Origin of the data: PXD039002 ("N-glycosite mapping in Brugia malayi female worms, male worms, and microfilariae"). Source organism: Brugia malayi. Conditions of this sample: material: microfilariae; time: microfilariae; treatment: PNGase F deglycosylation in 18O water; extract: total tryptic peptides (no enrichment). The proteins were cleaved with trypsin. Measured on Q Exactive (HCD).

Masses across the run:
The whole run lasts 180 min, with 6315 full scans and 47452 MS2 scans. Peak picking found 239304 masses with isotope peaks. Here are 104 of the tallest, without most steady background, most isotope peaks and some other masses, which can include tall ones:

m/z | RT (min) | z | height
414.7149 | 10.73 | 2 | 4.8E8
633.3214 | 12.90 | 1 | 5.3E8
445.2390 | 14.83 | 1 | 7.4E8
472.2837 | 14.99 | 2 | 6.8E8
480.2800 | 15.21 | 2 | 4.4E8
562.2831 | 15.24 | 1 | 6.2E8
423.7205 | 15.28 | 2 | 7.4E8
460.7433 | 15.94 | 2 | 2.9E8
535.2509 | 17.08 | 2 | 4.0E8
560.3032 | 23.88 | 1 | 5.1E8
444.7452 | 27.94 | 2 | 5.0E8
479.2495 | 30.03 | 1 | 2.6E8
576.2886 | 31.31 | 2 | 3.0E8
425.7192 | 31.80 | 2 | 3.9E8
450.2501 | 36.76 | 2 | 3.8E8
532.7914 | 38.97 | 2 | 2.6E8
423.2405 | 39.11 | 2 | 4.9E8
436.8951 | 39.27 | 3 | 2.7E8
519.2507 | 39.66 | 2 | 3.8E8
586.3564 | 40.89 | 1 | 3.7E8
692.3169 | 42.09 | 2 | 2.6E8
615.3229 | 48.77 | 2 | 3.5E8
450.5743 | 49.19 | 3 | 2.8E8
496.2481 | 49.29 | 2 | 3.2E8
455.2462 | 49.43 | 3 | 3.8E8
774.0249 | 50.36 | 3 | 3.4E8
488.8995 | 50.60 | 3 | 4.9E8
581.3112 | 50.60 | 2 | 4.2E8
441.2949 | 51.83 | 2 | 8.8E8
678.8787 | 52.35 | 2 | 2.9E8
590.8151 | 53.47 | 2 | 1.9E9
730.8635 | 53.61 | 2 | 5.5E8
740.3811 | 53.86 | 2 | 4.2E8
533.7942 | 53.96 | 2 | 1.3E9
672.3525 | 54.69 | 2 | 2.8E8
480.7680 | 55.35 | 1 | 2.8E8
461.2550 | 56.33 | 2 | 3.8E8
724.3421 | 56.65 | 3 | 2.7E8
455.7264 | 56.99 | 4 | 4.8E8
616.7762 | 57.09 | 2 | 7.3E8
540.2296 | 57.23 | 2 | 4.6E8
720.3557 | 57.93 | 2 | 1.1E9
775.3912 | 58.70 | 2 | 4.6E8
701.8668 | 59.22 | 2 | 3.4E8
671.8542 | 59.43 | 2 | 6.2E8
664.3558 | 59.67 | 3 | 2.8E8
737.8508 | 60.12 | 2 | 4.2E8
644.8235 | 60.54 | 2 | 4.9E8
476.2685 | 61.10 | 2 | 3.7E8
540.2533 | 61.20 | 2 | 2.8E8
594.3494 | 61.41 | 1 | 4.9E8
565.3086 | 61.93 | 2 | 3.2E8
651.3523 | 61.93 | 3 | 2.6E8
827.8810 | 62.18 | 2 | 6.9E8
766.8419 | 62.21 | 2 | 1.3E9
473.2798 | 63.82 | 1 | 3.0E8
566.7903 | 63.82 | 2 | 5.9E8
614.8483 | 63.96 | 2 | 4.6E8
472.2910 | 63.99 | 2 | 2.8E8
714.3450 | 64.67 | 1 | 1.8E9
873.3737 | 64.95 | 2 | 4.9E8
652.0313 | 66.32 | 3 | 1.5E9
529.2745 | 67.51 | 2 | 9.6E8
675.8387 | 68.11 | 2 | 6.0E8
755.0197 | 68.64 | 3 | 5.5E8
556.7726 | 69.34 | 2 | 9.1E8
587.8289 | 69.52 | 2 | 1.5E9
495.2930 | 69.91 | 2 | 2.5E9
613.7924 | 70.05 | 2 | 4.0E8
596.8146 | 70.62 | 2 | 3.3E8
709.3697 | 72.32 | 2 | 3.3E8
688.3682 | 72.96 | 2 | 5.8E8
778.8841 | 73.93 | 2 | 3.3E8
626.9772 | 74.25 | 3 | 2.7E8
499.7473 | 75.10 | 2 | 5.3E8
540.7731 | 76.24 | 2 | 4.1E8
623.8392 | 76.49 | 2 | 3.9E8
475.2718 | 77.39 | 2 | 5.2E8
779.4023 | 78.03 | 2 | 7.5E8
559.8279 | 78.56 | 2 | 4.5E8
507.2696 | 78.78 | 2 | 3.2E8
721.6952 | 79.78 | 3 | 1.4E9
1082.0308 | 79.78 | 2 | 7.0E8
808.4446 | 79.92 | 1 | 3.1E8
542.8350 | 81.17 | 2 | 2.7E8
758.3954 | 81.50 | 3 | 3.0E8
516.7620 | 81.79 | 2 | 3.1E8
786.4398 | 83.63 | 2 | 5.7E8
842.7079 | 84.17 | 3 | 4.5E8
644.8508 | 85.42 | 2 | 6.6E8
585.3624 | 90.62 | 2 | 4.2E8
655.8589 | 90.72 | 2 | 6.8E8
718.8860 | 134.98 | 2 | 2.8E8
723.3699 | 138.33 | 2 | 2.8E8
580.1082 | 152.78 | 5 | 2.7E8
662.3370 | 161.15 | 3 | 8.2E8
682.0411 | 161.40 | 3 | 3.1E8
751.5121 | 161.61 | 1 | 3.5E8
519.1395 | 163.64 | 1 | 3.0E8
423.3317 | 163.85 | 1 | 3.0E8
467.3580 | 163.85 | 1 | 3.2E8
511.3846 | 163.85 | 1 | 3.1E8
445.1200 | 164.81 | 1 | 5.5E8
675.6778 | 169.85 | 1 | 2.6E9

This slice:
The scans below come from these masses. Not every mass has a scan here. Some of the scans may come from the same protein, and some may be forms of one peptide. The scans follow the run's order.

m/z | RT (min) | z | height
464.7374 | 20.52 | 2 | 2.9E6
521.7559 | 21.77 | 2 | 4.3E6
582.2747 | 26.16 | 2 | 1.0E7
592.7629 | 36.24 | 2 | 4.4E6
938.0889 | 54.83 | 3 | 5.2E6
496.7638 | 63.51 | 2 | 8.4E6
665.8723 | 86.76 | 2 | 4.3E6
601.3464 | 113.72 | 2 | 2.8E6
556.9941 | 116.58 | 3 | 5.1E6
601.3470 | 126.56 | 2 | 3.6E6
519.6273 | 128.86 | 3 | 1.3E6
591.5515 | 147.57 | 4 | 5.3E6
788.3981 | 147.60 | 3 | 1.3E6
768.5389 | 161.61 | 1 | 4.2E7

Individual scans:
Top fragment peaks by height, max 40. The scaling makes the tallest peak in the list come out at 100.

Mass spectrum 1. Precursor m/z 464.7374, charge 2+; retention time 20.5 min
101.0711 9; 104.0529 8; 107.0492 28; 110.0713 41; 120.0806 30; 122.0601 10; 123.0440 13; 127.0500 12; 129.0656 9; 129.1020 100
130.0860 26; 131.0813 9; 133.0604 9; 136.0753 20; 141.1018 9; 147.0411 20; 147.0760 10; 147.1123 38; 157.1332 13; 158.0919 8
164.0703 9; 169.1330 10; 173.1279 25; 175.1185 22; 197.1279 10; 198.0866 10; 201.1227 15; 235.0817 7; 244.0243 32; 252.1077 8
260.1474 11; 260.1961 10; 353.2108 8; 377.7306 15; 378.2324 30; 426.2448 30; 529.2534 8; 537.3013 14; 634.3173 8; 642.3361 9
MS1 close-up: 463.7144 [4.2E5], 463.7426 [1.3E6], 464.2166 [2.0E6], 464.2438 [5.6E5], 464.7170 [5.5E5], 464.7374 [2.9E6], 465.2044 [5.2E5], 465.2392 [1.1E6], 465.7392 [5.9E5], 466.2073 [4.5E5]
Putative peptide: AGSALNHMK, very high, 99%
Peak assignments: 101.0711 (a2), 104.0529 (M immonium), 110.0713 (H immonium), 129.0656 (b2), 129.1020 (y1-H2O), 130.0860 (y1-NH3), 147.1123 (y1), 198.0866 (b3-H2O), 529.2534 (y4), 642.3361 (y5)

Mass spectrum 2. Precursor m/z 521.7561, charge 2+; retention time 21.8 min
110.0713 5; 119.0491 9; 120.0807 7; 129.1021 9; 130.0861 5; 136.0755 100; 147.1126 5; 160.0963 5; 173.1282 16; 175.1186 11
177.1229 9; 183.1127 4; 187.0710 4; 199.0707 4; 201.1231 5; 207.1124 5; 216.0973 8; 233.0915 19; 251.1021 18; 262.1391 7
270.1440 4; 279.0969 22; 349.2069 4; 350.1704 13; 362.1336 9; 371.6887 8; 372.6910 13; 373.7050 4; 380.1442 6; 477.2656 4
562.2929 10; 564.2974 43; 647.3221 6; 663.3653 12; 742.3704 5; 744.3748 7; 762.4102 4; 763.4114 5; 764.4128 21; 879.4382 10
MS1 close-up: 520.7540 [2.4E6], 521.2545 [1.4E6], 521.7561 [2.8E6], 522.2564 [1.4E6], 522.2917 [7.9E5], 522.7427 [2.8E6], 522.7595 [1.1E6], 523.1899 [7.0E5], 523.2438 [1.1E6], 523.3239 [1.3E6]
Putative peptide: YDTVSQTAR selected as M+2, high, 95%
Peak assignments: 136.0755 (Y immonium), 175.1186 (y1), 251.1021 (a2), 279.0969 (b2), 362.1336 (b3-H2O), 380.1442 (b3), 562.2929 (y5), 762.4102 (y7), 763.4114 (y7 13C), 764.4128 (y7 13C2)

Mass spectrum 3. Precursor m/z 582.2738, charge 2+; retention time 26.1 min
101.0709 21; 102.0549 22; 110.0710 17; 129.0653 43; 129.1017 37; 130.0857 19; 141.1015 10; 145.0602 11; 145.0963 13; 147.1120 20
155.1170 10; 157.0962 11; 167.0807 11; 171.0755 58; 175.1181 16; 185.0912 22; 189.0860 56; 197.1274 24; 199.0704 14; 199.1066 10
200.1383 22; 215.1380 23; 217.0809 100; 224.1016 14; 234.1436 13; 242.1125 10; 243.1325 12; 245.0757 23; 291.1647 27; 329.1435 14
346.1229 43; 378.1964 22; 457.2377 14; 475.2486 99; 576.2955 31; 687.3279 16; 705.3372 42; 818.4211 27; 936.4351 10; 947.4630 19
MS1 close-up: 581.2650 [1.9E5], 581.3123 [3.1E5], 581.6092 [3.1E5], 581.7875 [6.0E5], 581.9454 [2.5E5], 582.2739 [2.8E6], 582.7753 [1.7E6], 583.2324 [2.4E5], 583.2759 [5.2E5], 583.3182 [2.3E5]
Putative peptide: TDELETPSGSK, very high, 99%
Peak assignments: 102.0549 (E immonium), 129.1017 (y1-H2O), 130.0857 (y1-NH3), 145.0602 (internal SG), 147.1120 (y1), 157.0962 (internal PS-CO), 167.0807 (internal PS-H2O), 185.0912 (internal PS), 189.0860 (a2), 199.0704 (b2-H2O), 199.1066 (internal TP), 215.1380 (internal EL-CO), 217.0809 (b2), 224.1016 (internal PSG-H2O), 234.1436 (y2), 242.1125 (internal PSG), 243.1325 (internal EL), 245.0757 (internal DE), 291.1647 (y3), 329.1435 (internal PSGS), 346.1229 (b3), 378.1964 (y4), 457.2377 (y5-H2O), 475.2486 (y5), 576.2955 (y6), 687.3279 (y7-H2O), 705.3372 (y7), 818.4211 (y8), 947.4630 (y9)

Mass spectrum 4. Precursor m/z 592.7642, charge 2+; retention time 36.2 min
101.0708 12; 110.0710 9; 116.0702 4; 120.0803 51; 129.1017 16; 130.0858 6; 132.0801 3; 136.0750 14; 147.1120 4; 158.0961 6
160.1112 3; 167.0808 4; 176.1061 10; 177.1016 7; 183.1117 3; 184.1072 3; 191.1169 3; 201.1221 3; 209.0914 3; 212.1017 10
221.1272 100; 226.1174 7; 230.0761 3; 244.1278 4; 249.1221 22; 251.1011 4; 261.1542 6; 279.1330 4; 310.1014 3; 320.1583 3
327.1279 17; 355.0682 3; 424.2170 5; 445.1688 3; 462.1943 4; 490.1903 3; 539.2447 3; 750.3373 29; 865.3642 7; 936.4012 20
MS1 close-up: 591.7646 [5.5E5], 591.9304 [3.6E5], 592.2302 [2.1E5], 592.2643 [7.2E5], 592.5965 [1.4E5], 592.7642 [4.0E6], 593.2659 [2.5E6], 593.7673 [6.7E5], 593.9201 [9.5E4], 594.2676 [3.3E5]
Putative peptide: TFADPNDYNK, very high, 99%
Peak assignments: 120.0803 (F immonium), 129.1017 (y1-H2O), 130.0858 (y1-NH3), 136.0750 (Y immonium), 147.1120 (y1), 184.1072 (internal PN-CO), 212.1017 (internal PN), 221.1272 (a2), 230.0761 (internal ND), 244.1278 (y2-NH3), 249.1221 (b2), 261.1542 (y2), 320.1583 (b3), 327.1279 (internal DPN), 424.2170 (y3), 490.1903 (internal PNDY), 539.2447 (y4), 750.3373 (y6), 865.3642 (y7), 936.4012 (y8)

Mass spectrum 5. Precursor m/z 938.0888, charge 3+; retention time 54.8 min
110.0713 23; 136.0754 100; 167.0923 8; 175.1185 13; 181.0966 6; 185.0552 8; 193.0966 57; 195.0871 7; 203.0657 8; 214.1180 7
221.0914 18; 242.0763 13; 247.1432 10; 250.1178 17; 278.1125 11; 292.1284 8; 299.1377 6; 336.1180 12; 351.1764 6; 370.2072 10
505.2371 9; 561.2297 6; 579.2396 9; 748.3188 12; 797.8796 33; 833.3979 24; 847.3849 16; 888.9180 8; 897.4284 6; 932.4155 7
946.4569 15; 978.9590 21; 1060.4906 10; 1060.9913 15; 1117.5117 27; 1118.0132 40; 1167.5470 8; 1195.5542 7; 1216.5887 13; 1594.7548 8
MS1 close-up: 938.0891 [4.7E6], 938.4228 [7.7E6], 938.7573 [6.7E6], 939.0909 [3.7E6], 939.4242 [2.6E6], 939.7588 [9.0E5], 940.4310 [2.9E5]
Putative peptide: GYDSGVNYYQAPSGHGNVVVNENSER, very high, 99%
Peak assignments: 110.0713 (H immonium), 136.0754 (Y immonium), 167.0923 (internal GH-CO), 175.1185 (y1), 185.0552 (internal DS-H2O), 193.0966 (a2), 195.0871 (internal GH), 203.0657 (internal DS), 214.1180 (internal VN), 221.0914 (b2), 250.1178 (internal NY-CO), 278.1125 (internal NY), 292.1284 (internal YQ), 336.1180 (b3), 370.2072 (internal GNVV), 505.2371 (y4), 561.2297 (b6-H2O), 579.2396 (b6), 748.3188 (y6), 797.8796 (y15++), 833.3979 (y16++), 847.3849 (y7), 888.9180 (y17-NH3++), 897.4284 (y17++), 932.4155 (p-NH3+++), 946.4569 (y8), 978.9590 (y18++), 1060.4906 (y19++), 1060.9913 (y19++ 13C), 1117.5117 (y20++), 1118.0132 (y20++ 13C), 1195.5542 (y22++), 1216.5887 (y11), 1594.7548 (y15)

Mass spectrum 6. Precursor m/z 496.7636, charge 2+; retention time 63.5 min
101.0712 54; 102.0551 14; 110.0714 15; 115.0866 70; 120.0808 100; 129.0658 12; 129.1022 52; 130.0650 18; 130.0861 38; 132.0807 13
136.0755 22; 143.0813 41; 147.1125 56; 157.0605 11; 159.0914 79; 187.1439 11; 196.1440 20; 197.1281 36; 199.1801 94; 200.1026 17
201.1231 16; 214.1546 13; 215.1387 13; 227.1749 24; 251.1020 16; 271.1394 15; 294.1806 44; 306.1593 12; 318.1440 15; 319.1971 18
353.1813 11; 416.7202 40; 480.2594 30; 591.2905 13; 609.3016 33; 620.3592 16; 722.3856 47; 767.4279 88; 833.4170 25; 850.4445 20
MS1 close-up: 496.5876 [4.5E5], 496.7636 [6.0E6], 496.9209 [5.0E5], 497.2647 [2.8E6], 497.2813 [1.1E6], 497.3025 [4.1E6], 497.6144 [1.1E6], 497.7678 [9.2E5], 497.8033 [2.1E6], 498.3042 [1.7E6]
Putative peptide: AAQIEWFK, very high, 99%
Peak assignments: 101.0712 (Q immonium), 102.0551 (E immonium), 115.0866 (a2), 120.0808 (F immonium), 129.1022 (y1-H2O), 130.0861 (y1-NH3), 143.0813 (b2), 147.1125 (y1), 159.0914 (W immonium), 200.1026 (internal AQ), 271.1394 (b3), 294.1806 (y2), 353.1813 (y5-NH3++), 416.7202 (y6-H2O++), 480.2594 (y3), 591.2905 (y4-H2O), 609.3016 (y4), 722.3856 (y5), 833.4170 (y6-NH3), 850.4445 (y6)

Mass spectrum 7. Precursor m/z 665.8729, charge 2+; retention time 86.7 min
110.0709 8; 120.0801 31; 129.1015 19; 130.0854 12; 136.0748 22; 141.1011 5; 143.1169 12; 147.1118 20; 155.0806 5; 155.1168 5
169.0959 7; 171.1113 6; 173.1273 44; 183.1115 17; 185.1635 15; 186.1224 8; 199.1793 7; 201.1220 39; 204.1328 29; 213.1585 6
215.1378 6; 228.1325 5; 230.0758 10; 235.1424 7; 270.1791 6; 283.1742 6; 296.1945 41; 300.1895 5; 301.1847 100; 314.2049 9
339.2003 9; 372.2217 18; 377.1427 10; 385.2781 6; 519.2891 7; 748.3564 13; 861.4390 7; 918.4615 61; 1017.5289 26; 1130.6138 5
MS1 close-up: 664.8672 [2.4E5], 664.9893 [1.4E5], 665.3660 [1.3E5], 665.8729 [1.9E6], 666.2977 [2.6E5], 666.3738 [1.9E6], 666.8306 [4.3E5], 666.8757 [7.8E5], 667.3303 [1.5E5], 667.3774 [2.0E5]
Putative peptide: ISIVGLNDFAPGK, very high, 99%
Peak assignments: 120.0801 (F immonium), 129.1015 (y1-H2O), 130.0854 (y1-NH3), 141.1011 (internal AP-CO), 143.1169 (internal GL-CO), 147.1118 (y1), 155.0806 (internal PG), 169.0959 (internal AP), 171.1113 (internal GL), 173.1273 (a2), 183.1115 (b2-H2O), 185.1635 (internal IV-CO), 186.1224 (y2-H2O), 201.1220 (b2), 204.1328 (y2), 213.1585 (internal IV), 228.1325 (internal LN), 230.0758 (internal ND), 270.1791 (internal IVG), 283.1742 (y3-H2O), 296.1945 (b3-H2O), 300.1895 (internal SIV), 301.1847 (y3), 314.2049 (b3), 372.2217 (y4), 377.1427 (internal NDF), 519.2891 (y5), 748.3564 (y7), 861.4390 (y8), 918.4615 (y9), 1017.5289 (y10), 1130.6138 (y11)

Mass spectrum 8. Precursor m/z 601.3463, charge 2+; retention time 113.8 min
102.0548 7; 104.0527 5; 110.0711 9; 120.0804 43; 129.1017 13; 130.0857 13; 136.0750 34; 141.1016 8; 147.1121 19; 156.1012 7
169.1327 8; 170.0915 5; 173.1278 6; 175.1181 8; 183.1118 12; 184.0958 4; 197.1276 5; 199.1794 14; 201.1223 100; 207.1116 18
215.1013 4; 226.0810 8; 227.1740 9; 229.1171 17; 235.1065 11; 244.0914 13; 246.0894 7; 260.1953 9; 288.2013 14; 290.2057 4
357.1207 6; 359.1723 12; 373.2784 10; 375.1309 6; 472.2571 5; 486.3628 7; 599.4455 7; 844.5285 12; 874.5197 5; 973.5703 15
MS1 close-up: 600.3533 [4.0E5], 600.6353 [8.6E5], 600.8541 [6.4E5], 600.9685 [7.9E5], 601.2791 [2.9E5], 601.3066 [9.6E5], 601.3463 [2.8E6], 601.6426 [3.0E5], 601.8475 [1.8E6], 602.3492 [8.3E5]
Putative peptide: DLENMLILIK, very high, 99%
Peak assignments: 102.0548 (E immonium), 104.0527 (M immonium), 129.1017 (y1-H2O), 130.0857 (y1-NH3), 147.1121 (y1), 199.1794 (internal LI-CO), 201.1223 (a2), 226.0810 (internal EN-H2O), 227.1740 (internal LI), 229.1171 (b2), 244.0914 (internal EN), 246.0894 (internal NM), 260.1953 (y2), 357.1207 (internal ENM-H2O), 359.1723 (internal NML), 373.2784 (y3), 375.1309 (internal ENM), 472.2571 (internal NMLI), 486.3628 (y4), 599.4455 (y5), 844.5285 (y7), 973.5703 (y8)

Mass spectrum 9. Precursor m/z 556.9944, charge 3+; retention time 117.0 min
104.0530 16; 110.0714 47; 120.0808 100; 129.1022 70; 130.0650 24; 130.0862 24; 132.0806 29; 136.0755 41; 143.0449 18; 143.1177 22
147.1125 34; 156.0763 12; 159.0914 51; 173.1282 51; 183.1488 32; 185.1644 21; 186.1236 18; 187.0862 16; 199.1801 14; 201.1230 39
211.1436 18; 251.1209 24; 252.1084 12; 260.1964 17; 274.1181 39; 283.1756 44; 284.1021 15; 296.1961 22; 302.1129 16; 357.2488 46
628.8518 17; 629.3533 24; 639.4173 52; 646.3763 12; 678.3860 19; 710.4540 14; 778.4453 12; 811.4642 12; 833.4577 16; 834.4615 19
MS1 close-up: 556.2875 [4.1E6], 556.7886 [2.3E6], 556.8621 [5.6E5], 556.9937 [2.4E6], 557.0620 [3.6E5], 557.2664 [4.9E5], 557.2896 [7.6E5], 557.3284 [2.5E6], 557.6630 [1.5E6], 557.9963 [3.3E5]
Against scan 7, the neutral mass is about 338.23 Da heavier. Shared peaks include scan 7's b2 and y1. Shifted by that mass: scan 7's y3 to 639.4173 (y6 here), y4 to 710.4540 (y7 here).
Putative peptide: ISIVGLNDFAPGKPLK, very high, 99%
Peak assignments: 120.0808 (F immonium), 129.1022 (y1-H2O), 130.0862 (y1-NH3), 147.1125 (y1), 173.1282 (a2), 201.1230 (b2), 260.1964 (y2), 283.1756 (internal PGK), 296.1961 (b3-H2O), 357.2488 (y3), 628.8518 (y12++), 629.3533 (y12++ 13C), 639.4173 (y6), 678.3860 (y13++), 710.4540 (y7), 778.4453 (y15++)

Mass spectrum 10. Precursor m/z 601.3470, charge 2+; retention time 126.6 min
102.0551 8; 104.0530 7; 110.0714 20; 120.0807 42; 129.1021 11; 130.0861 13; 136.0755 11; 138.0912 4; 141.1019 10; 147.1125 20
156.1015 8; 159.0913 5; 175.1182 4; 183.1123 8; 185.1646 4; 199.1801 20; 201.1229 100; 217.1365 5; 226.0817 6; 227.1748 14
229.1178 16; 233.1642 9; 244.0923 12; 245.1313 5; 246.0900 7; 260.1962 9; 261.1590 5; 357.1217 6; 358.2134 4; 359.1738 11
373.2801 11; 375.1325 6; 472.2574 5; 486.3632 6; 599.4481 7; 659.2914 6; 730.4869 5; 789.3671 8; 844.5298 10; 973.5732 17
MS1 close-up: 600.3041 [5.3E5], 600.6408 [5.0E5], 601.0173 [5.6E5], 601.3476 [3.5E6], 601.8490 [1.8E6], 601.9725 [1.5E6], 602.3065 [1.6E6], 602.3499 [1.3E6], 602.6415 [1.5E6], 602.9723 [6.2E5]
The same precursor as scan 8, but 13 min later. Recurring here: scan 8's b2, y1, y2, y3, y4, y5, y7 and y8.
Putative peptide: DLENMLILIK, very high, 99%
Peak assignments: 102.0551 (E immonium), 104.0530 (M immonium), 129.1021 (y1-H2O), 130.0861 (y1-NH3), 147.1125 (y1), 199.1801 (internal LI-CO), 201.1229 (a2), 217.1365 (internal ML-CO), 226.0817 (internal EN-H2O), 227.1748 (internal LI), 229.1178 (b2), 244.0923 (internal EN), 245.1313 (internal ML), 246.0900 (internal NM), 260.1962 (y2), 357.1217 (internal ENM-H2O), 358.2134 (internal MLI), 359.1738 (internal NML), 373.2801 (y3), 375.1325 (internal ENM), 472.2574 (internal NMLI), 486.3632 (y4), 599.4481 (y5), 730.4869 (y6), 844.5298 (y7), 973.5732 (y8)

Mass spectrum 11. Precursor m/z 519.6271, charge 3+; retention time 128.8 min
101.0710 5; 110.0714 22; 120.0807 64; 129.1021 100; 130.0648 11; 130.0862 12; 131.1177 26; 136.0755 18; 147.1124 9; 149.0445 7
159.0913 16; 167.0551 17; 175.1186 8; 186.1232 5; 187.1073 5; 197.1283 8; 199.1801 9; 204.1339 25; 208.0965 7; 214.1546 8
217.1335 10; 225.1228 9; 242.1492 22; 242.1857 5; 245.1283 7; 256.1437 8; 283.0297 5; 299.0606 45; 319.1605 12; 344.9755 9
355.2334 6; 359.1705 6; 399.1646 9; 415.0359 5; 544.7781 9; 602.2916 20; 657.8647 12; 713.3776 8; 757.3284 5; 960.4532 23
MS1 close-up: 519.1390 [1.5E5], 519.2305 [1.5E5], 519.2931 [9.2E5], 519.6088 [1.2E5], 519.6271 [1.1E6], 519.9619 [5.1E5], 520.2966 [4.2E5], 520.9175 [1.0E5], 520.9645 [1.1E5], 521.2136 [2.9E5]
Putative peptide: LQLLKPFNPWDGK selected as M+1, very high, 99%
Peak assignments: 101.0710 (Q immonium), 120.0807 (F immonium), 129.1021 (y1-H2O), 130.0862 (y1-NH3), 147.1124 (y1), 159.0913 (W immonium), 186.1232 (y2-H2O), 187.1073 (y2-NH3), 204.1339 (y2), 214.1546 (a2), 217.1335 (internal PF-CO), 225.1228 (b2-NH3), 242.1492 (b2), 242.1857 (internal LK), 245.1283 (internal PF), 319.1605 (y3), 355.2334 (b3), 359.1705 (internal PFN), 399.1646 (internal PWD), 544.7781 (y9++), 602.2916 (y5), 657.8647 (y11++), 713.3776 (y12-NH3++), 757.3284 (internal PFNPWD), 960.4532 (y8)

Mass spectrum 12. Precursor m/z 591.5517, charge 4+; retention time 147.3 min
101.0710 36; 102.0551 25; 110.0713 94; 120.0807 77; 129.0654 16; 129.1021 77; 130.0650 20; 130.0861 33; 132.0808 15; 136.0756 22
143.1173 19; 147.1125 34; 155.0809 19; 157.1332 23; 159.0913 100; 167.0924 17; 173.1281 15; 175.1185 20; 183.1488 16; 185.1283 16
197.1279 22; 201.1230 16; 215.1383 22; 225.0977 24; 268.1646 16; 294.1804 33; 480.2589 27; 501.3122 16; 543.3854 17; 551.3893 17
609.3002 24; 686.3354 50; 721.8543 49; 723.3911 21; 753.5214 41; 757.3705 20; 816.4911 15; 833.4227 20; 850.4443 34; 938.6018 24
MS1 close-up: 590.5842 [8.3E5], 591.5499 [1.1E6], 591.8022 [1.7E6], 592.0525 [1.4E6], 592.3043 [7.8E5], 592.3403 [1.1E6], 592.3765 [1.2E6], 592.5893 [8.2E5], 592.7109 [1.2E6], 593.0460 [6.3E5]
Compared with scan 6, the neutral mass is about 1370.67 Da heavier. Recurring here: that scan's y1, y2, y3, y4 and y6.
Putative peptide: KEEIWLSHSFNAAQIEWFK, high, 90%
Peak assignments: 101.0710 (Q immonium), 102.0551 (E immonium), 110.0713 (H immonium), 120.0807 (F immonium), 129.1021 (y1-H2O), 130.0861 (y1-NH3), 147.1125 (y1), 159.0913 (W immonium), 173.1281 (internal LS-CO), 201.1230 (internal LS), 225.0977 (internal SH), 294.1804 (y2), 480.2589 (y3), 609.3002 (y4), 686.3354 (b11++), 721.8543 (b12++), 757.3705 (b13++), 833.4227 (y6-NH3), 850.4443 (y6)

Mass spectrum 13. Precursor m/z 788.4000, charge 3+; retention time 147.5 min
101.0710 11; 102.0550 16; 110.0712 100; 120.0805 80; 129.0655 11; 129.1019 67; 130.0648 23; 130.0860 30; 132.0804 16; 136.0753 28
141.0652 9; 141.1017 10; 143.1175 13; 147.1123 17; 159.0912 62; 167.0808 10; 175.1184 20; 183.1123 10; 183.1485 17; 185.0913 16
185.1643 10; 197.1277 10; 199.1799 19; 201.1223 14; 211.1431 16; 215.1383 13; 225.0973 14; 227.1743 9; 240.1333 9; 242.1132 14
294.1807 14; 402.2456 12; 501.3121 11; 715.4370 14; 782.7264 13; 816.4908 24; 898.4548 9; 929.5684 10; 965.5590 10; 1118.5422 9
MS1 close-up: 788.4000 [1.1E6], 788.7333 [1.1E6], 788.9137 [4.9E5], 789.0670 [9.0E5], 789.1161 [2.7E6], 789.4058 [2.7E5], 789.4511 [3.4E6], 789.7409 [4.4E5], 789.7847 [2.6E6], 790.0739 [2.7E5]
Putative peptide: KEEIWLSHSFNAAQIEWFK, low, 60%
Peak assignments: 101.0710 (Q immonium), 102.0550 (E immonium), 110.0712 (H immonium), 120.0805 (F immonium), 129.1019 (y1-H2O), 130.0860 (y1-NH3), 147.1123 (y1), 159.0912 (W immonium), 183.1123 (internal LS-H2O), 185.0913 (b3-H2O++), 201.1223 (internal LS), 225.0973 (internal SH), 240.1333 (b2-H2O), 294.1807 (y2), 782.7264 (p-NH3+++)

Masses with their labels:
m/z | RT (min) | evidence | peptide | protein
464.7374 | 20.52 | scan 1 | AGSALNHMK | bma-aco-2.5
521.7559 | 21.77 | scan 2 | YDTVSQTAR selected as M+2 | bma-aco-2.5
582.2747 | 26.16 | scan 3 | TDELETPSGSK | bma-aco-2.5
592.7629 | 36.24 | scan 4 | TFADPNDYNK | bma-aco-2.5
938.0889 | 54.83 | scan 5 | GYDSGVNYYQAPSGHGNVVVNENSER | bma-aco-2.5
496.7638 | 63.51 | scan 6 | AAQIEWFK | bma-aco-2.5
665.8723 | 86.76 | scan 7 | ISIVGLNDFAPGK | bma-aco-2.5
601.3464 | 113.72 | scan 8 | DLENMLILIK | bma-aco-2.5
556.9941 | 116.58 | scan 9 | ISIVGLNDFAPGKPLK | bma-aco-2.5
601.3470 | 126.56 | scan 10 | DLENMLILIK | bma-aco-2.5
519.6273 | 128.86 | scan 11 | LQLLKPFNPWDGK selected as M+1 | bma-aco-2.5
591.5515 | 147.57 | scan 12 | KEEIWLSHSFNAAQIEWFK | bma-aco-2.5
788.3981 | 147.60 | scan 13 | KEEIWLSHSFNAAQIEWFK (uncertain) | bma-aco-2.5, if the peptide is right
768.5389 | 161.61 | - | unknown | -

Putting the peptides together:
- Scans 1, 2, 3, 4, 5, 6, 7, 8, 9, 10, 11 and 12: 11 peptides of Aconitate hydratase, mitochondrial (bma-aco-2.5, A0A0J9Y9D6). These scans cover residues 507-517, 532-580, 633-641, 701-710, 717-732 and 742-769 of its 774 residues. Scan 13 may belong here too.